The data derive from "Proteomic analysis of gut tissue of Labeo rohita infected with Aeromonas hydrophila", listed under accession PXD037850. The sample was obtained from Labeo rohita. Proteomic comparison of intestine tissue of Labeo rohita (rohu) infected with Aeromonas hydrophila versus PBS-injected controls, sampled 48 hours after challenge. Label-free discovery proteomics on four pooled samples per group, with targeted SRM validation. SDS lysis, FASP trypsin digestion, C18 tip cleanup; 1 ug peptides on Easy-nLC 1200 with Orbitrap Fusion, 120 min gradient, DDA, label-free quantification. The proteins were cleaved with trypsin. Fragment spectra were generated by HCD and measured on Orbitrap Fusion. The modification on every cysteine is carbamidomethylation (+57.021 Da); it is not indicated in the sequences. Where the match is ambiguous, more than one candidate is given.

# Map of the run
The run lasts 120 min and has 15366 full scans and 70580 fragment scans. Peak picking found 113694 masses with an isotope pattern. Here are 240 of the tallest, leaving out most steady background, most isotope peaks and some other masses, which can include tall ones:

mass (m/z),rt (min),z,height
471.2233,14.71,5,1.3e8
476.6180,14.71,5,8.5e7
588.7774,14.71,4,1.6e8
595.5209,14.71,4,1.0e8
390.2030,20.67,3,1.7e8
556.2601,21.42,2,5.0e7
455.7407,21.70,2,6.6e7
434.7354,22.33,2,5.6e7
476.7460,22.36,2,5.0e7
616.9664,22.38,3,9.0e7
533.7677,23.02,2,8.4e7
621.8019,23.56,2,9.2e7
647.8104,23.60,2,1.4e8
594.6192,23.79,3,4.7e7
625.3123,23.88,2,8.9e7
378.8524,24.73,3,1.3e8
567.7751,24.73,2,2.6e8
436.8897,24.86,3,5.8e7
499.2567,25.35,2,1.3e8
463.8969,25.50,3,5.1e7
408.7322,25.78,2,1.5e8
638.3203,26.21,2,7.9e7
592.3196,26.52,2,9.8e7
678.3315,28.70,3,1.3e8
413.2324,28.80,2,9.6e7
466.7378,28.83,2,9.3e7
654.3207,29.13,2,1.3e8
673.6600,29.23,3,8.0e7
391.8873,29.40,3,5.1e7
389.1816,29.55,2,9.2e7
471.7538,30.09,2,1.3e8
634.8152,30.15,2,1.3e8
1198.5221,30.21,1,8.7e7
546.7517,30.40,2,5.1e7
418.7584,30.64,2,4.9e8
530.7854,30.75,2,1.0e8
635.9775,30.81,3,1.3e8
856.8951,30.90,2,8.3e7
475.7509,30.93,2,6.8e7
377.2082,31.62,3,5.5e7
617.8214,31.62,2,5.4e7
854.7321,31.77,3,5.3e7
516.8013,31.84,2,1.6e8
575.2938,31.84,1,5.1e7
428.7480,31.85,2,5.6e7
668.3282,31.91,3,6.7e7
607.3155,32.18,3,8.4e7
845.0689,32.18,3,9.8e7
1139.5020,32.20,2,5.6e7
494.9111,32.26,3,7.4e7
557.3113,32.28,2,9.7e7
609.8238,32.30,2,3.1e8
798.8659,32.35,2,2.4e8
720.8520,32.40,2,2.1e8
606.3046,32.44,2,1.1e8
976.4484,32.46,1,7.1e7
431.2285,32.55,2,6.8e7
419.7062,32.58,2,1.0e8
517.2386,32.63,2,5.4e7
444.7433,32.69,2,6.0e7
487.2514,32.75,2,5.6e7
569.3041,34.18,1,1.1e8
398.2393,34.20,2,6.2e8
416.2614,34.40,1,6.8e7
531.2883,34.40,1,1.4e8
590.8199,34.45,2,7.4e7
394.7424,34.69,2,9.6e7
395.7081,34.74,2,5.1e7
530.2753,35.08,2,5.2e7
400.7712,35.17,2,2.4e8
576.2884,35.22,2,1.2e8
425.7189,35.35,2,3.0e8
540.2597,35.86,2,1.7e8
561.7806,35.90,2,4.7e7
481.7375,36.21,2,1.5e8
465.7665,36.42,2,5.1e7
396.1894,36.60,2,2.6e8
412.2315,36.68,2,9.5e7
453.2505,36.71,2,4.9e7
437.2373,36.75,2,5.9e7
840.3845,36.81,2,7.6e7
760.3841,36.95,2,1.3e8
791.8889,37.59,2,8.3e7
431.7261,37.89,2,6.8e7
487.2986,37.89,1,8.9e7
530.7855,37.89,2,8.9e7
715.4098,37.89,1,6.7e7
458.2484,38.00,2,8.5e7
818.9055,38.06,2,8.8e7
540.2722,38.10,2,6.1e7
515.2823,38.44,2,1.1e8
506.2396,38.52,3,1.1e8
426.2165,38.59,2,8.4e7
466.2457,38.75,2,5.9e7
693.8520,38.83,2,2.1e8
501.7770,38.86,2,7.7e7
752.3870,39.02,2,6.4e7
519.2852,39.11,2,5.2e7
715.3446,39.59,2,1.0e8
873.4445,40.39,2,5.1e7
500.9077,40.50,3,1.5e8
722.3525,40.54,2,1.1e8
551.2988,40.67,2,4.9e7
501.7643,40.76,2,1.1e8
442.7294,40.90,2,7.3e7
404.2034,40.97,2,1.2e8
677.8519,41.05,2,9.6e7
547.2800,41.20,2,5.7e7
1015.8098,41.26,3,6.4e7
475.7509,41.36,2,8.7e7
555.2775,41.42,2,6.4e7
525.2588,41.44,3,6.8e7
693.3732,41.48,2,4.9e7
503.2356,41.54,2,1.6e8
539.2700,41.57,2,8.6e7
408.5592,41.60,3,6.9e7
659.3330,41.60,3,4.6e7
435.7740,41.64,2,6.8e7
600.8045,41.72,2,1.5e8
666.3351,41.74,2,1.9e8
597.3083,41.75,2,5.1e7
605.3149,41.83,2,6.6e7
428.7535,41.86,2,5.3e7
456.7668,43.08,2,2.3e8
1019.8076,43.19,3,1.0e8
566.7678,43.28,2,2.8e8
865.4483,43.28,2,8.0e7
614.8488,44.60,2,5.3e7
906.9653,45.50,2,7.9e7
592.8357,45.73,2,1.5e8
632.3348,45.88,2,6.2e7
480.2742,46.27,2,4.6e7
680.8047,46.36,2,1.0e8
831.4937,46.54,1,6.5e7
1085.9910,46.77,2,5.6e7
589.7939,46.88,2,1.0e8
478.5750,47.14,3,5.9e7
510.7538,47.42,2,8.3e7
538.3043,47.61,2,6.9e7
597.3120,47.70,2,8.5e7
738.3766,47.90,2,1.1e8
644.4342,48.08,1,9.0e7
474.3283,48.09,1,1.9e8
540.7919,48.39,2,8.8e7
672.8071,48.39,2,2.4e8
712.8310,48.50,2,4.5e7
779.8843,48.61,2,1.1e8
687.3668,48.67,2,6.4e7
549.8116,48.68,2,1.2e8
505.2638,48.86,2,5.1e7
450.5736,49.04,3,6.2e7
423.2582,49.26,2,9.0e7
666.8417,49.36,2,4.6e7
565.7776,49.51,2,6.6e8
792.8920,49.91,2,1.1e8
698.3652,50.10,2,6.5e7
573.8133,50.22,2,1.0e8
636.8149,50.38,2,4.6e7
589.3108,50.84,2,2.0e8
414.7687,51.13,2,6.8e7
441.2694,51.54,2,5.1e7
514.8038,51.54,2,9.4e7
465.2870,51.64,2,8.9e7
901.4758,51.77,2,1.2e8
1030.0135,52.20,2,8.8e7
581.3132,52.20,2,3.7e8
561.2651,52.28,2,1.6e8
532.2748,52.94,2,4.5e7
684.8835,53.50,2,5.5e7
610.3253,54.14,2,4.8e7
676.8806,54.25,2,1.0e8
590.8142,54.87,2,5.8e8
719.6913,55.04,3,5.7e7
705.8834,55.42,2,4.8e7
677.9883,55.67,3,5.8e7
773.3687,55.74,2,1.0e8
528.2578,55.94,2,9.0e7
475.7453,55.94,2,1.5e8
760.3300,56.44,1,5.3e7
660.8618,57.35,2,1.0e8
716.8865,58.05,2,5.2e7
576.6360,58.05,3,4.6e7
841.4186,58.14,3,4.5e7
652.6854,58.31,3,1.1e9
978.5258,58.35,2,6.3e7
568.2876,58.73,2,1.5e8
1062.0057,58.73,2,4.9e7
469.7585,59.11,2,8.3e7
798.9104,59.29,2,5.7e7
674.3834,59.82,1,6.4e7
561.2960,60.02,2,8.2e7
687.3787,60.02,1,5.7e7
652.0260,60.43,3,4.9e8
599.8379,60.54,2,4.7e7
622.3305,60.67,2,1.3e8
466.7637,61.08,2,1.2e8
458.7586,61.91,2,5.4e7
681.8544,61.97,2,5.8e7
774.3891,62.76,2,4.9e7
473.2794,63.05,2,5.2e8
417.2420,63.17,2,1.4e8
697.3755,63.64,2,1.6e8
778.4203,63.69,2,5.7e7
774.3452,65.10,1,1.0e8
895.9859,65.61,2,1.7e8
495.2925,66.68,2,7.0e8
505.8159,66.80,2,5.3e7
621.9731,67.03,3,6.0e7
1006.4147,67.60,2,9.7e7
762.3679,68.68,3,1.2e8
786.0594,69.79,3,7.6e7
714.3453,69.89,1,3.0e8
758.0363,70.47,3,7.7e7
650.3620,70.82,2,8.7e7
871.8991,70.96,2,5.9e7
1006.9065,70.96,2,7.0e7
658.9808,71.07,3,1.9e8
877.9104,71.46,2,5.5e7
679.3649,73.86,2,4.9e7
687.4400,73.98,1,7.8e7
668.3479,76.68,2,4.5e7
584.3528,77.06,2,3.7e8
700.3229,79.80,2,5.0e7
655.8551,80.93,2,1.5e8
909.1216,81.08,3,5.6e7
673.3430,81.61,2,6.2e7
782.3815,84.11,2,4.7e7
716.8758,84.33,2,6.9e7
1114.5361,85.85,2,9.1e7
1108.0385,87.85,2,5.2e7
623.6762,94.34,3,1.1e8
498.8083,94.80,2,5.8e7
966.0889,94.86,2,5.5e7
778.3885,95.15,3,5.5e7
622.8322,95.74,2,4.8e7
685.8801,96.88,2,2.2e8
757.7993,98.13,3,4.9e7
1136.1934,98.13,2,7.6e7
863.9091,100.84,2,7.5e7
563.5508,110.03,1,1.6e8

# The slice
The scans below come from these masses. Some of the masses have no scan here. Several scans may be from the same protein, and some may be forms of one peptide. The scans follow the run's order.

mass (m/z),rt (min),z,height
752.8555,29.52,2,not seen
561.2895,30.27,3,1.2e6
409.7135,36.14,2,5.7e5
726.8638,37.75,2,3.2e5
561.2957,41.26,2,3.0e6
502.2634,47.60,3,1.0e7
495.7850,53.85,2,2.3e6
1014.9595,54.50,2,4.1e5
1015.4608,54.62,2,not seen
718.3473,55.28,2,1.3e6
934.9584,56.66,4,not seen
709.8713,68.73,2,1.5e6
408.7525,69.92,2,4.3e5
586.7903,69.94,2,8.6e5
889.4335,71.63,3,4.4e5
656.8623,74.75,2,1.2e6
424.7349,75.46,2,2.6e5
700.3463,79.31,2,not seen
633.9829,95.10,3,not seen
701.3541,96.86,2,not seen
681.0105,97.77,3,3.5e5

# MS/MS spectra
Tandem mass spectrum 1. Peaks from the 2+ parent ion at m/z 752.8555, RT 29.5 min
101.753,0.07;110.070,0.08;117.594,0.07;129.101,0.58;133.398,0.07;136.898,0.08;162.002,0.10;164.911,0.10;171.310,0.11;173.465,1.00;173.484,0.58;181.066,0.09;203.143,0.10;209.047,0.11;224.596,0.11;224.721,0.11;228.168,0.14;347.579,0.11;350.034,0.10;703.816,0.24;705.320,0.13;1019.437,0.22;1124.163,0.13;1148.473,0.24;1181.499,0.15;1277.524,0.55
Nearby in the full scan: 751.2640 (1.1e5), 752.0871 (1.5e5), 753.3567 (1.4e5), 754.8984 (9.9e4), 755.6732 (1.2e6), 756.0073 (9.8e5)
Ion assignments:
* 705.320 = y5
* 1019.437 = y8
* 1277.524 = y10
* 228.168 = b2
Top candidate: VKEEEANEWQSR
Confidence: probable, 90%
Protein: Ezrin (H4Q32_011304, A0ABQ8LWB2)

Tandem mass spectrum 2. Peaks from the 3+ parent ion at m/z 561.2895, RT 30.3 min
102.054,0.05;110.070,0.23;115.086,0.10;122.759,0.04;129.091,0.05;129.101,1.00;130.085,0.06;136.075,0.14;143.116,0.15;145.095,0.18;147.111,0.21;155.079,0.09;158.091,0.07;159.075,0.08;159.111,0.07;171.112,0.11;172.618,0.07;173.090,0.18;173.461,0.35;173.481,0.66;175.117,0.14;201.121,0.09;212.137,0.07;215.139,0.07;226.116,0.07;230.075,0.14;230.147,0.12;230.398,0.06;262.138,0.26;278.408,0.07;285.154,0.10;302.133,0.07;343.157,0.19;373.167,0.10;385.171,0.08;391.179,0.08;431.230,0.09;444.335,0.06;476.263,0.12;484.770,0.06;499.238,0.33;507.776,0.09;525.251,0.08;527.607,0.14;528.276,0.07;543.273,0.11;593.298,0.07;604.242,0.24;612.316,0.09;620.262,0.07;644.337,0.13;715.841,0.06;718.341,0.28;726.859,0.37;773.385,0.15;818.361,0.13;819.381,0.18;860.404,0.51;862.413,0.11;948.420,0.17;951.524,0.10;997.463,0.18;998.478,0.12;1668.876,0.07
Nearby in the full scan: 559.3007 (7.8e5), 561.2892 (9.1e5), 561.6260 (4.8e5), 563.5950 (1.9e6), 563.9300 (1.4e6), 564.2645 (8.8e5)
Ion assignments:
* 175.117 = y1
* 431.230 = y4
* 644.337 = y6
* 773.385 = y7
* 860.404 = y8
* 997.463 = y9
* 499.238 = y9++
* 612.316 = y11++
* 726.859 = y13++
* 527.607 = y14+++
* 230.147 = b2
* 158.091 = y1-NH3
* 718.341 = y13-NH3++
* 212.137 = b2-H2O
* 343.157 = int NDI
* 102.054 = imm(E)
* 110.070 = imm(H)
Top candidate: TKNDILHSENVQAGR
Confidence: probable, 90%
Protein: Ezrin (H4Q32_011304, A0ABQ8LWB2)

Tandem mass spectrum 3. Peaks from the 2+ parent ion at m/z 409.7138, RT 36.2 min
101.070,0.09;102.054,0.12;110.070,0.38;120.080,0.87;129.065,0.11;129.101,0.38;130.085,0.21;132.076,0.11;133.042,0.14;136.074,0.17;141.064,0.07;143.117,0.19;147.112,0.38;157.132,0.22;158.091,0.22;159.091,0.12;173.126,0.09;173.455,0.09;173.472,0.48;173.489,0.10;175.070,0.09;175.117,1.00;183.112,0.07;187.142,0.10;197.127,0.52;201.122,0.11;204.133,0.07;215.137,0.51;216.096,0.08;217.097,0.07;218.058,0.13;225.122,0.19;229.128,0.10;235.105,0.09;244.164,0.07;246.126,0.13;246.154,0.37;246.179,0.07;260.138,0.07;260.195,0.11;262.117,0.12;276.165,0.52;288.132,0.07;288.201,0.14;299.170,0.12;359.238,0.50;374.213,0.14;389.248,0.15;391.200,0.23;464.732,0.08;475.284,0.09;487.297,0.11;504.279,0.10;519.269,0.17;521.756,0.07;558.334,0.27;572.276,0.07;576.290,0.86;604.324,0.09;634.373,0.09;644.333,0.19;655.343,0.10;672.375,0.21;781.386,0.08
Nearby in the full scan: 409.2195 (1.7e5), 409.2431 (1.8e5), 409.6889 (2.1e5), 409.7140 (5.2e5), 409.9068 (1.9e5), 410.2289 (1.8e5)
Ion assignments:
* 175.117 = y1
* 246.154 = y2
* 359.238 = y3
* 519.269 = y4
* 260.138 = y4++
* 576.290 = y5
* 158.091 = y1-NH3
* 229.128 = y2-NH3
* 225.122 = b2-H2O
* 102.054 = a1
* 215.137 = a2
* 133.042 = imm(C(cam))
Top candidate: ELGCLAR
Confidence: secure, 99%
Protein: POTRA domain-containing protein (H4Q32_021831, A0ABQ8MTJ5)

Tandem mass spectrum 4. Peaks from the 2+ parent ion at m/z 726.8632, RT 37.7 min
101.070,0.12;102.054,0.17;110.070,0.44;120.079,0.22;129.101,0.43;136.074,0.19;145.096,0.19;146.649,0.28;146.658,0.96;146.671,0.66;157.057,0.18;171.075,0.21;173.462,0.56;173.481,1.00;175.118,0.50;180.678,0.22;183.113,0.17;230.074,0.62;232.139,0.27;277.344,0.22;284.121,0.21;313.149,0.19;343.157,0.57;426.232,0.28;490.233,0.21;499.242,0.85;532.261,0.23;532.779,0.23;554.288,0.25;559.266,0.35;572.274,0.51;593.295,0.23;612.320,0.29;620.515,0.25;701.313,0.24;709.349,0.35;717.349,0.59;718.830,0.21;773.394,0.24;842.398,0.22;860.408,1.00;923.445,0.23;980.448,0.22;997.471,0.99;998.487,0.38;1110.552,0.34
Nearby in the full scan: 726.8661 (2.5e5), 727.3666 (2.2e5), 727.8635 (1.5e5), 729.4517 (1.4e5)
Relative to scan 2, the neutral mass is about 229.13 Da lighter. Shared peaks include scan 2's y1, y7, y8, y9, y9++ and y11++.
Ion assignments:
* 175.118 = y1
* 232.139 = y2
* 773.394 = y7
* 860.408 = y8
* 997.471 = y9
* 499.242 = y9++
* 1110.552 = y10
* 612.320 = y11++
* 230.074 = b2
* 343.157 = b3
* 593.295 = b5
* 842.398 = y8-H2O
* 980.448 = y9-NH3
* 490.233 = y9-H2O++
* 101.070 = imm(Q)
* 102.054 = imm(E)
* 110.070 = imm(H)
Top candidate: NDILHSENVQAGR
Confidence: secure, 99%
Protein: Ezrin (H4Q32_011304, A0ABQ8LWB2)

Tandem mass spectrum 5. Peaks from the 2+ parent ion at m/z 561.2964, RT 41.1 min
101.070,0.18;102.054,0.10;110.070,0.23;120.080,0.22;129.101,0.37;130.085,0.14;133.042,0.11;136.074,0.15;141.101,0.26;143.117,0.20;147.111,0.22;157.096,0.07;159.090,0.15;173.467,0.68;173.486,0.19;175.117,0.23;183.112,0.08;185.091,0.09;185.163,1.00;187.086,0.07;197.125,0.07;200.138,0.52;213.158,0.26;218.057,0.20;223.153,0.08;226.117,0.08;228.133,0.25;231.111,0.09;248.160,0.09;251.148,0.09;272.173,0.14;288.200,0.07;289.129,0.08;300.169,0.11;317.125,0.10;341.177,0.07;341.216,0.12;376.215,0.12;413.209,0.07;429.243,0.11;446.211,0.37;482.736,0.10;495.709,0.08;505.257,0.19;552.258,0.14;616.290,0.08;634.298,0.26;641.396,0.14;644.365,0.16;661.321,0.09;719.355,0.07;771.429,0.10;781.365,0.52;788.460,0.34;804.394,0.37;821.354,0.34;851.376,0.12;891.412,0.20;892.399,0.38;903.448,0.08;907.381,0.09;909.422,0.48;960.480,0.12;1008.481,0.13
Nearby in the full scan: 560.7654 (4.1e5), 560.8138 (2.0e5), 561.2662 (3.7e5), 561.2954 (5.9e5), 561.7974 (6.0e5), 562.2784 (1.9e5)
Ion assignments:
* 147.111 = y1
* 248.160 = y2
* 376.215 = y3
* 505.257 = y4
* 634.298 = y5
* 781.365 = y6
* 909.422 = y7
* 1008.481 = y8
* 213.158 = b2
* 341.216 = b3
* 129.101 = y1-H2O
* 130.085 = y1-NH3
* 616.290 = y5-H2O
* 891.412 = y7-H2O
* 892.399 = y7-NH3
* 446.211 = y7-H2O++
* 185.163 = a2
* 101.070 = imm(Q)
* 102.054 = imm(E)
* 120.080 = imm(F)
Top candidate: LVQFEEQTK
Confidence: secure, 99%
Protein: Ezrin (H4Q32_011304, A0ABQ8LWB2)
Likely interfering peptide: CGVCEQVLR, charge 2, m/z 560.77; its peaks: y1 175.117, b2 218.057, y2 288.200, b3 317.125, y5 644.365, y6 804.394, y8 960.480

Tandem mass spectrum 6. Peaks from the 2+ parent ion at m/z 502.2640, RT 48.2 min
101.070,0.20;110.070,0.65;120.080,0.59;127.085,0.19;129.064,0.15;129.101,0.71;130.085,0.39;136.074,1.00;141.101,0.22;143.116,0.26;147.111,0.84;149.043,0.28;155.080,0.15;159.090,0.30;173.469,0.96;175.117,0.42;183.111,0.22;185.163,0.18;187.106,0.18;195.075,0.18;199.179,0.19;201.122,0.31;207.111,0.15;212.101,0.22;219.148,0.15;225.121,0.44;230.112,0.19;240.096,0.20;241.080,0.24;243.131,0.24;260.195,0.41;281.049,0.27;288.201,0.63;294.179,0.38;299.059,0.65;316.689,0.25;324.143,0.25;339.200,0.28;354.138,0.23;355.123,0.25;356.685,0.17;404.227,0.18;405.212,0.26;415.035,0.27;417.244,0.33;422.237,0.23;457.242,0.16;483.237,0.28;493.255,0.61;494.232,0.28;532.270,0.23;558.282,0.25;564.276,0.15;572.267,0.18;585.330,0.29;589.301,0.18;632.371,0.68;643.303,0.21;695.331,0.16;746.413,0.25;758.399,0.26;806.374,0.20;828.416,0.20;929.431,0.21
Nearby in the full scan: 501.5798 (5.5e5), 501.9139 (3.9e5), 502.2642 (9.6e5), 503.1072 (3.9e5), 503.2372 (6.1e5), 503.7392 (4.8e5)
Ion assignments:
* 147.111 = y1
* 294.179 = y2
* 422.237 = y3
* 632.371 = y5
* 316.689 = y5++
* 746.413 = y6
* 129.101 = y1-H2O
* 130.085 = y1-NH3
* 404.227 = y3-H2O
* 405.212 = y3-NH3
* 240.096 = b2-H2O
* 241.080 = b2-NH3
* 354.138 = b3-H2O
* 355.123 = b3-NH3
* 564.276 = b5-H2O
* 101.070 = a1
* 230.112 = a2
* 493.255 = precursor-H2O++
* 339.200 = int PLQ
* 120.080 = imm(F)
Top candidate: QENPLQFK
Confidence: probable, 95%
Protein: Ezrin (H4Q32_011304, A0ABQ8LWB2)

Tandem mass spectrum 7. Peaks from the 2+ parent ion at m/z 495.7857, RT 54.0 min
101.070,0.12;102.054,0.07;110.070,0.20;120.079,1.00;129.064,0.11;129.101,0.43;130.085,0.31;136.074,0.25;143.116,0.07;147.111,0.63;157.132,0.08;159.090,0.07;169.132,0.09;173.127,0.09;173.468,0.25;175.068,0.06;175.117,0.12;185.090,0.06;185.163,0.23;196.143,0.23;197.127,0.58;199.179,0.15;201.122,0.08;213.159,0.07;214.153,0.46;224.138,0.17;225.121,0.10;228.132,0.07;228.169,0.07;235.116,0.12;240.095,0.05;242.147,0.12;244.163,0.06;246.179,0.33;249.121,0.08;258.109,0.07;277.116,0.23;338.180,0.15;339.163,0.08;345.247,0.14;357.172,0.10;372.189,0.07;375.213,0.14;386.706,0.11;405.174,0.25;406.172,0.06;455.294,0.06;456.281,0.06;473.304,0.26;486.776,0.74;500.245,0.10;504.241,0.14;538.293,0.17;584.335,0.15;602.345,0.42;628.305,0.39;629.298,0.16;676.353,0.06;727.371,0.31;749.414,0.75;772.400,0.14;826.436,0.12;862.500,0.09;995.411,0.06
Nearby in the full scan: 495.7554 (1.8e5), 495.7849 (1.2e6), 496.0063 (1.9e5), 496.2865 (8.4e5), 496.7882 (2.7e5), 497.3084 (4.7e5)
Ion assignments:
* 147.111 = y1
* 246.179 = y2
* 345.247 = y3
* 473.304 = y4
* 602.345 = y5
* 749.414 = y6
* 375.213 = y6++
* 862.500 = y7
* 242.147 = b2
* 129.101 = y1-H2O
* 130.085 = y1-NH3
* 228.169 = y2-H2O
* 455.294 = y4-H2O
* 456.281 = y4-NH3
* 584.335 = y5-H2O
* 224.138 = b2-H2O
* 225.121 = b2-NH3
* 372.189 = b3-NH3
* 500.245 = b4-H2O
* 628.305 = b5-H2O
* 727.371 = b6-H2O
* 826.436 = b7-H2O
* 101.070 = a1
* 214.153 = a2
* 486.776 = precursor-H2O++
* 228.132 = int QV
* 240.095 = int EQ-H2O
* 249.121 = int FE-CO
* 258.109 = int EQ
* 277.116 = int FE
* 339.163 = int EQV-H2O
* 357.172 = int EQV
* 405.174 = int FEQ
* 504.241 = int FEQV
* 102.054 = imm(E)
* 120.079 = imm(F)
Top candidate: QLFEQVVK
Confidence: secure, 99%
Protein: Ezrin (H4Q32_011304, A0ABQ8LWB2)

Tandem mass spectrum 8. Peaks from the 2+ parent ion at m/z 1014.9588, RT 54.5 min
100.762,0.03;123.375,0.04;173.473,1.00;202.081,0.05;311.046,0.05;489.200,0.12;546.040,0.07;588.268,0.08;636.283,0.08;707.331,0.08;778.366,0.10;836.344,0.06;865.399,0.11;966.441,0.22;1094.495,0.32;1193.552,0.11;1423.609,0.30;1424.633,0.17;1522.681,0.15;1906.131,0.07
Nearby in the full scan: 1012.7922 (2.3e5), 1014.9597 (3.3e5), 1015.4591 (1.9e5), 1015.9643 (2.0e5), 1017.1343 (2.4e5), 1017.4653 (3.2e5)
Ion assignments:
* 636.283 = y6
* 707.331 = y7
* 778.366 = y8
* 865.399 = y9
* 966.441 = y10
* 1094.495 = y11
* 1193.552 = y12
* 1423.609 = y14
* 1522.681 = y15
* 836.344 = b8
* 489.200 = b5-H2O
* 588.268 = b6-H2O
* 202.081 = int NS
Top candidate: SFNSAVDDVQTSAASSEASR
Confidence: probable, 90%
Protein: PDZ and LIM domain protein 1 (H4Q32_009240, A0ABQ8M4K9)

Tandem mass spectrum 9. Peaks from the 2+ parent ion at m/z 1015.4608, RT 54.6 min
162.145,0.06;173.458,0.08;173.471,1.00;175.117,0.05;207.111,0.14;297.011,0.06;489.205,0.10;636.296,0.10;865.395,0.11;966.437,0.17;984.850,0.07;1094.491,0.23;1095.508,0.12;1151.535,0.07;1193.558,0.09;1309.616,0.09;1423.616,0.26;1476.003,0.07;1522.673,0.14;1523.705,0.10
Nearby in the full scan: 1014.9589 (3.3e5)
Ion assignments:
* 175.117 = y1
* 636.296 = y6
* 865.395 = y9
* 966.437 = y10
* 1094.491 = y11
* 1193.558 = y12
* 1423.616 = y14
* 1522.673 = y15
* 489.205 = b5-H2O
* 207.111 = a2
Top candidate: SFNSAVDDVQTSAASSEASR selected as M+1
Confidence: probable, 90%
Protein: PDZ and LIM domain protein 1 (H4Q32_009240, A0ABQ8M4K9)

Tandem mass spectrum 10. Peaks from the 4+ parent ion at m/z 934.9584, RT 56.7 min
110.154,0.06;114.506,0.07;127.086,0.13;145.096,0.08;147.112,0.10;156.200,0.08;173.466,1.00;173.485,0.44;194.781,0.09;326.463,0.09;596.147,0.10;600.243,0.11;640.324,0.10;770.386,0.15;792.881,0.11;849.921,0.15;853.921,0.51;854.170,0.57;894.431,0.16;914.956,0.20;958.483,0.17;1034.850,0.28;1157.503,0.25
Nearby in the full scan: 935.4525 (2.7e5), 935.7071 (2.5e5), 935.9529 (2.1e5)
Ion assignments: no assignments
Top candidate: unidentified

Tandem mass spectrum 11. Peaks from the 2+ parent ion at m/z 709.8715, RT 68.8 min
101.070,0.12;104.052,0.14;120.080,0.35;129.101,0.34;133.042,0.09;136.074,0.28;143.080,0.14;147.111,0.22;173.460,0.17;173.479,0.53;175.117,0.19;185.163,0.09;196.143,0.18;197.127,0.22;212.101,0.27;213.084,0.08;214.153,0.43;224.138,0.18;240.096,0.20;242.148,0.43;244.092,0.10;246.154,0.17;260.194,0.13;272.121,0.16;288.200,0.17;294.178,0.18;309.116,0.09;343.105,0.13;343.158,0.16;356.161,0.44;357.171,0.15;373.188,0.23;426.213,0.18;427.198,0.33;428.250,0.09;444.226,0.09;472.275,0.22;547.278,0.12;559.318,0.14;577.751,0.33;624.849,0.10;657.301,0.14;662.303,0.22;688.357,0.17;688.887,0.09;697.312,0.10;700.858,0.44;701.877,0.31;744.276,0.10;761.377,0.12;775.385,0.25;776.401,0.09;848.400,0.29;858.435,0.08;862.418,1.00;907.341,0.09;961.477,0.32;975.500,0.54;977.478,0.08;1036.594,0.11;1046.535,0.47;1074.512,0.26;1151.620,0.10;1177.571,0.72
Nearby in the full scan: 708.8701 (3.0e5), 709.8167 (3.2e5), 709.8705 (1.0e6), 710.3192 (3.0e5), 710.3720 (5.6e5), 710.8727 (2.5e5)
Ion assignments:
* 175.117 = y1
* 246.154 = y2
* 559.318 = y5
* 688.357 = y6
* 775.385 = y7
* 862.418 = y8
* 975.500 = y9
* 1046.535 = y10
* 1177.571 = y11
* 242.148 = b2
* 373.188 = b3
* 444.226 = b4
* 224.138 = b2-H2O
* 356.161 = b3-NH3
* 426.213 = b4-H2O
* 427.198 = b4-NH3
* 101.070 = a1
* 214.153 = a2
* 700.858 = precursor-H2O++
* 272.121 = int AEA
* 104.052 = imm(M)
Top candidate: QLMALSSELAEAR
Confidence: secure, 99%
Protein: Ezrin (H4Q32_011304, A0ABQ8LWB2)

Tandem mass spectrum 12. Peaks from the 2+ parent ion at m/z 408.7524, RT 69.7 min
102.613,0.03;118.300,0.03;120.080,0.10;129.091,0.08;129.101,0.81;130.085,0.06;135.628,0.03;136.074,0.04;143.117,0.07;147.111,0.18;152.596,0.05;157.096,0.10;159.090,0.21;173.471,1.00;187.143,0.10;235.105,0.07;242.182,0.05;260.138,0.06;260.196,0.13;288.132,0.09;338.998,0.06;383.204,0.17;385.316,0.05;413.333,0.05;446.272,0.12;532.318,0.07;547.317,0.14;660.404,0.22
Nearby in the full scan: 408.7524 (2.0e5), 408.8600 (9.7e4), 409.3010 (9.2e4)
Ion assignments:
* 147.111 = y1
* 260.196 = y2
* 446.272 = y3
* 547.317 = y4
* 660.404 = y5
* 157.096 = b2
* 130.085 = y1-NH3
* 129.101 = a2
* 242.182 = a3
* 260.138 = int TW-CO
* 288.132 = int TW
* 159.090 = imm(W)
Top candidate: GVLTWLK
Confidence: probable, 95%
Protein: Ezrin (H4Q32_011304, A0ABQ8LWB2)

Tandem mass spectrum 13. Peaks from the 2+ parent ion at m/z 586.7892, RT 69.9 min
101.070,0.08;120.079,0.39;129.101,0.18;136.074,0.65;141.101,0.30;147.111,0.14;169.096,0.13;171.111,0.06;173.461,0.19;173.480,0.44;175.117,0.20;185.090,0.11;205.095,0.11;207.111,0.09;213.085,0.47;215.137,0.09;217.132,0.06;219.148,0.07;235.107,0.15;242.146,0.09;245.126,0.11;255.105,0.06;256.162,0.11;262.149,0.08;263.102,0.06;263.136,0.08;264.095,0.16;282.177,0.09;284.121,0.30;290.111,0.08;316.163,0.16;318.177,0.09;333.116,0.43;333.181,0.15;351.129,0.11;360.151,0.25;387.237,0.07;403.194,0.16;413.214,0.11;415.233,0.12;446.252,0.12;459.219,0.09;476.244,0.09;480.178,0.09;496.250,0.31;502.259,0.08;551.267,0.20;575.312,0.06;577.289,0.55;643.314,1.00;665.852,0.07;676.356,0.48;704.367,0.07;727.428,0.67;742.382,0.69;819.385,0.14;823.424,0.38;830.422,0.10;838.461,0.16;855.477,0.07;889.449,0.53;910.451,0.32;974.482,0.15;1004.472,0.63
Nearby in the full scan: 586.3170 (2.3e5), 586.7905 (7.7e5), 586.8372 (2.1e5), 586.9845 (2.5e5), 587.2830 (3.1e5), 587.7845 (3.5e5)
Ion assignments:
* 175.117 = y1
* 262.149 = y2
* 333.181 = y3
* 496.250 = y4
* 643.314 = y5
* 742.382 = y6
* 889.449 = y7
* 1004.472 = y8
* 551.267 = y9++
* 169.096 = b2
* 284.121 = b3
* 316.163 = y3-NH3
* 141.101 = a2
* 185.090 = int PD-CO
* 207.111 = int YA-CO
* 213.085 = int PD
* 235.107 = int YA
* 263.102 = int DF
* 360.151 = int PDF
* 459.219 = int PDFV
* 120.079 = imm(F)
* 136.074 = imm(Y)
Top candidate: APDFVFYASR
Confidence: secure, 99%
Protein: Ezrin (H4Q32_011304, A0ABQ8LWB2)

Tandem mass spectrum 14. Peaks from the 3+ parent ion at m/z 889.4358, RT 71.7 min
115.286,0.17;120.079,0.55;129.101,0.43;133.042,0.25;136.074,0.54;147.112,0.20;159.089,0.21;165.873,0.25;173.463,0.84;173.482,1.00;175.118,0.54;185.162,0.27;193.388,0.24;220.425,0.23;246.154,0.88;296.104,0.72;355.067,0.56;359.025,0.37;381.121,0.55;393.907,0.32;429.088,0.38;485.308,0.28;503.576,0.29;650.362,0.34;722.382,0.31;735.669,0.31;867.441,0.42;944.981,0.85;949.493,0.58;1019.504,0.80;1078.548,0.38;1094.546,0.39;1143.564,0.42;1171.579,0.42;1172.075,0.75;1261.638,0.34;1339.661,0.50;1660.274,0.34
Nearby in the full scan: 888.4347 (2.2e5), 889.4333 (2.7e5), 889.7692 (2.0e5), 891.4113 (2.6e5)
Ion assignments:
* 175.118 = y1
* 246.154 = y2
* 722.382 = y6
* 1019.504 = y9
* 1261.638 = y11
* 944.981 = y17++
* 1094.546 = y20++
* 1171.579 = y22++
* 381.121 = b3
* 133.042 = a1
* 296.104 = a2
* 120.079 = imm(F)
* 136.074 = imm(Y)
* 1172.075 = y22++ iso1
Top candidate: CYGPGLEPTGCIVNKPAEFTIDAR selected as M+1
Confidence: probable, 90%
Protein: Filamin-C-like isoform X1 (ROHU_008769, A0A498MEP5)

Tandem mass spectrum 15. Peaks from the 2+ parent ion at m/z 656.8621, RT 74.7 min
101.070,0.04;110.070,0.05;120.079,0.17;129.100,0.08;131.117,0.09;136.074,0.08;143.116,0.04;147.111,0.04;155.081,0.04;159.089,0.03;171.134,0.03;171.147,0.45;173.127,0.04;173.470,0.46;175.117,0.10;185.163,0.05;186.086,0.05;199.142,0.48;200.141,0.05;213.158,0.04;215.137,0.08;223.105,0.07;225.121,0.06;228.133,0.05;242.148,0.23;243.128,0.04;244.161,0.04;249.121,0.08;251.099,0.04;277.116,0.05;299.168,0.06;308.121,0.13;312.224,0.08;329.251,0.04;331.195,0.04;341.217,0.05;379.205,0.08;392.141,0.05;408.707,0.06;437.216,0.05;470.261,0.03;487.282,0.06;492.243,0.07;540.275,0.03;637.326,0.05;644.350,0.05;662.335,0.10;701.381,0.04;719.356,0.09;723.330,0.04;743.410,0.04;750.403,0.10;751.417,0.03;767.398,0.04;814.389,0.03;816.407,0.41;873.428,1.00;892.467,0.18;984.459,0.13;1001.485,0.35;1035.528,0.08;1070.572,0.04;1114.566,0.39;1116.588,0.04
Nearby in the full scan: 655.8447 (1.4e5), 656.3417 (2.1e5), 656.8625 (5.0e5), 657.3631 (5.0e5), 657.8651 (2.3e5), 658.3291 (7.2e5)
Ion assignments:
* 175.117 = y1
* 379.205 = y3
* 662.335 = y5
* 719.356 = y6
* 816.407 = y7
* 408.707 = y7++
* 873.428 = y8
* 437.216 = y8++
* 1001.485 = y9
* 1114.566 = y10
* 199.142 = b2
* 312.224 = b3
* 984.459 = y9-NH3
* 171.147 = a2
* 155.081 = int GP
* 185.163 = int VL-CO
* 186.086 = int QG
* 213.158 = int VL
* 242.148 = int LQ
* 299.168 = int LQG
* 341.217 = int VLQ
* 101.070 = imm(Q)
* 120.079 = imm(F)
* 159.089 = imm(W)
Top candidate: VVLQGPGPWGFR
Confidence: secure, 99%
Protein: PDZ and LIM domain protein 1 (H4Q32_009240, A0ABQ8M4K9)

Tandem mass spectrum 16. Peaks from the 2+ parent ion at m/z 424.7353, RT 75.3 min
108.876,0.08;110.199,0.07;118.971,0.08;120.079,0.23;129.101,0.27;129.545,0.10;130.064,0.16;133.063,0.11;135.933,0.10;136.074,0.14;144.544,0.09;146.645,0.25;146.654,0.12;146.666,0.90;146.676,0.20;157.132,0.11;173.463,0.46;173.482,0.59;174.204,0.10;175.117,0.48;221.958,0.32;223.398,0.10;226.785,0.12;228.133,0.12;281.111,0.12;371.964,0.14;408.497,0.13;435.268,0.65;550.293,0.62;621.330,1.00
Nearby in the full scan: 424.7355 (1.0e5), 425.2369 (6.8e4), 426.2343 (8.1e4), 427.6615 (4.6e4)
Ion assignments:
* 175.117 = y1
* 435.268 = y3
* 550.293 = y4
* 621.330 = y5
* 228.133 = b3
* 120.079 = imm(F)
Top candidate: GGLADLFR
Confidence: probable, 95%
Protein: POTRA domain-containing protein (H4Q32_021831, A0ABQ8MTJ5)

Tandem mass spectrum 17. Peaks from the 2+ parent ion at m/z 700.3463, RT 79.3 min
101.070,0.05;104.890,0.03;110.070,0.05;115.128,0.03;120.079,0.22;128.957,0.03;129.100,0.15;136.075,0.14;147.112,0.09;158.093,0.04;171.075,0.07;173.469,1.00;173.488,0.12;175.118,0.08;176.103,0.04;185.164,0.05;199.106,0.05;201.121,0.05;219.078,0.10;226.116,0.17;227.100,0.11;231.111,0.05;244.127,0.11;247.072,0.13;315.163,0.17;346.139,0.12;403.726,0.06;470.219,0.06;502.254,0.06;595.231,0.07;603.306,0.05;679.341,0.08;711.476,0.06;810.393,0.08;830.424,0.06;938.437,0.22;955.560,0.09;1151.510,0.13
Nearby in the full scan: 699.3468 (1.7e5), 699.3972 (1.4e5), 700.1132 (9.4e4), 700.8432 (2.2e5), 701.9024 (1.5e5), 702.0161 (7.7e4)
Ion assignments: no assignments
Top candidate: no confident match

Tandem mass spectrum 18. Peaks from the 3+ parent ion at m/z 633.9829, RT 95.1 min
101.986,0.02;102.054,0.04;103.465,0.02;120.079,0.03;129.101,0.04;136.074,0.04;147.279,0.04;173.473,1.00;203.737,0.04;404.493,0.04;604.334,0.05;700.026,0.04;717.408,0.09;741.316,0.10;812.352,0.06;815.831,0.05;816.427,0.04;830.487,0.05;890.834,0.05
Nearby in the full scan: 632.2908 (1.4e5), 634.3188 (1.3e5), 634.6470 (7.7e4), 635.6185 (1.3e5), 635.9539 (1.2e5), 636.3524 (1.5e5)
Ion assignments:
* 604.334 = y5
* 717.408 = y6
* 830.487 = y7
* 741.316 = b6
* 812.352 = b7
* 129.101 = y1-H2O
* 102.054 = imm(E)
* 136.074 = imm(Y)
Top candidate: HYPEDVAEELIQDITK
Confidence: probable, 90%
Protein: Ezrin (H4Q32_011304, A0ABQ8LWB2)

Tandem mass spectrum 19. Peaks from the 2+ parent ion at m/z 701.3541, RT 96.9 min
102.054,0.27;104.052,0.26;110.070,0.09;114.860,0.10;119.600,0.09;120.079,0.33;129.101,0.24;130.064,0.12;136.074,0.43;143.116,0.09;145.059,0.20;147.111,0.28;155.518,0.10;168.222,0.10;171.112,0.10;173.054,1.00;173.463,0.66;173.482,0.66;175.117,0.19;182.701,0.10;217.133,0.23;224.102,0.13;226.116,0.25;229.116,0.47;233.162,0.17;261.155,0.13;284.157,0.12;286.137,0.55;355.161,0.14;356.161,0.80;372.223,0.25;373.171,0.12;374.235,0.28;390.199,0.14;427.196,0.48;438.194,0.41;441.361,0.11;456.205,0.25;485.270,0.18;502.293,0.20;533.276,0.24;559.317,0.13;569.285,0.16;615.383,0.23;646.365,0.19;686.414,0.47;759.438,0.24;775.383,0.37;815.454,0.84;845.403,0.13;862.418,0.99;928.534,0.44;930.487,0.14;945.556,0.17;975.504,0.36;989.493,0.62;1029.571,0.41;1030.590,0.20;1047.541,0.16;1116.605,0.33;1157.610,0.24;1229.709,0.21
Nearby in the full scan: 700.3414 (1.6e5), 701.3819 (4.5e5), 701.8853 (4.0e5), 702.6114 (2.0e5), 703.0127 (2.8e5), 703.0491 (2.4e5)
Relative to scan 11, the neutral mass is about 17.03 Da lighter. The peaks in common include scan 11's y1, y5, y7, y8 and y9. Moved by the same mass: that scan's b3 to 356.161, b4 to 427.196.
Ion assignments:
* 175.117 = y1
* 559.317 = y5
* 775.383 = y7
* 862.418 = y8
* 975.504 = y9
* 356.161 = b3
* 427.196 = b4
* 845.403 = y8-NH3
* 102.054 = imm(E)
* 104.052 = imm(M)
Top candidate: [Gln->pyro-Glu]-QLMALSSELAEAR
Confidence: secure, 99%
Protein: Ezrin (H4Q32_011304, A0ABQ8LWB2)

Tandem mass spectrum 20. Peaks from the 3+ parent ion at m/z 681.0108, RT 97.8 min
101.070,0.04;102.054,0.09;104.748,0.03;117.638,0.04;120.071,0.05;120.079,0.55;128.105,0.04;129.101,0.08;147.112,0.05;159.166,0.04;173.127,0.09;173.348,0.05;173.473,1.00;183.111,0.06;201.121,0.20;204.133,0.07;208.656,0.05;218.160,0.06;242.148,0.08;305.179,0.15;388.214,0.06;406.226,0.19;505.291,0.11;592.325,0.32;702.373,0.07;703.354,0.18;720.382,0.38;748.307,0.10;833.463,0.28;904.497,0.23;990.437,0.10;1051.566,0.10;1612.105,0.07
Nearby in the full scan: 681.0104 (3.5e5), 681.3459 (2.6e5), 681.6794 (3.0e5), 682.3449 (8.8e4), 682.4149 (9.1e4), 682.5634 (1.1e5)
Ion assignments:
* 147.112 = y1
* 204.133 = y2
* 305.179 = y3
* 406.226 = y4
* 505.291 = y5
* 592.325 = y6
* 720.382 = y7
* 833.463 = y8
* 904.497 = y9
* 1051.566 = y10
* 201.121 = b2
* 748.307 = b7
* 990.437 = b9
* 129.101 = y1-H2O
* 388.214 = y4-H2O
* 702.373 = y7-H2O
* 703.354 = y7-NH3
* 183.111 = b2-H2O
* 173.127 = a2
* 242.148 = int IQ
* 101.070 = imm(Q)
* 102.054 = imm(E)
* 120.079 = imm(F)
Top candidate: VTTMDAELEFAIQSVTTGK
Confidence: secure, 99%
Protein: Ezrin (H4Q32_011304, A0ABQ8LWB2)

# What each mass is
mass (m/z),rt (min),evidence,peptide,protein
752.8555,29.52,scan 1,VKEEEANEWQSR,Ezrin (A0ABQ8LWB2)
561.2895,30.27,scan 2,TKNDILHSENVQAGR,Ezrin (A0ABQ8LWB2)
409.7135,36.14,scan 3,ELGCLAR,POTRA domain-containing protein (A0ABQ8MTJ5)
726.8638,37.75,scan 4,NDILHSENVQAGR,Ezrin (A0ABQ8LWB2)
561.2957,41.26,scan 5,LVQFEEQTK,Ezrin (A0ABQ8LWB2)
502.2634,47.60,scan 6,QENPLQFK,Ezrin (A0ABQ8LWB2)
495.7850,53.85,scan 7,QLFEQVVK,Ezrin (A0ABQ8LWB2)
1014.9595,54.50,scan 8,SFNSAVDDVQTSAASSEASR,PDZ and LIM domain protein 1 (A0ABQ8M4K9)
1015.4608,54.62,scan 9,SFNSAVDDVQTSAASSEASR selected as M+1,PDZ and LIM domain protein 1 (A0ABQ8M4K9)
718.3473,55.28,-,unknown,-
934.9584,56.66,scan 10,unknown,-
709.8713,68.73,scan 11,QLMALSSELAEAR,Ezrin (A0ABQ8LWB2)
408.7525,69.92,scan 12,GVLTWLK,Ezrin (A0ABQ8LWB2)
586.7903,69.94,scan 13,APDFVFYASR,Ezrin (A0ABQ8LWB2)
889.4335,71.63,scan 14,CYGPGLEPTGCIVNKPAEFTIDAR selected as M+1,Filamin-C-like isoform X1 (A0A498MEP5)
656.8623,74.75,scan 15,VVLQGPGPWGFR,PDZ and LIM domain protein 1 (A0ABQ8M4K9)
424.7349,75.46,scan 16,GGLADLFR,POTRA domain-containing protein (A0ABQ8MTJ5)
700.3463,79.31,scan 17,unknown,-
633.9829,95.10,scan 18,HYPEDVAEELIQDITK,Ezrin (A0ABQ8LWB2)
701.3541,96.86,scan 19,[Gln->pyro-Glu]-QLMALSSELAEAR,Ezrin (A0ABQ8LWB2)
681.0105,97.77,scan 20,VTTMDAELEFAIQSVTTGK,Ezrin (A0ABQ8LWB2)

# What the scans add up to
- Scans 1, 2, 4, 5, 6, 7, 11, 12, 13, 18, 19 and 20: 11 peptides of Ezrin (H4Q32_011304, A0ABQ8LWB2). These scans cover residues 9-35, 54-60, 72-79, 84-99, 251-260, 338-346, 424-435, 521-533 and 539-553 of its 577 residues.
- Scans 3 and 16: 2 peptides of POTRA domain-containing protein (H4Q32_021831, A0ABQ8MTJ5). These scans cover residues 228-234 and 379-386 of its 463 residues.
- Scans 8, 9 and 15: 2 peptides of PDZ and LIM domain protein 1 (H4Q32_009240, A0ABQ8M4K9). These scans cover residues 5-16 and 153-172 of its 322 residues.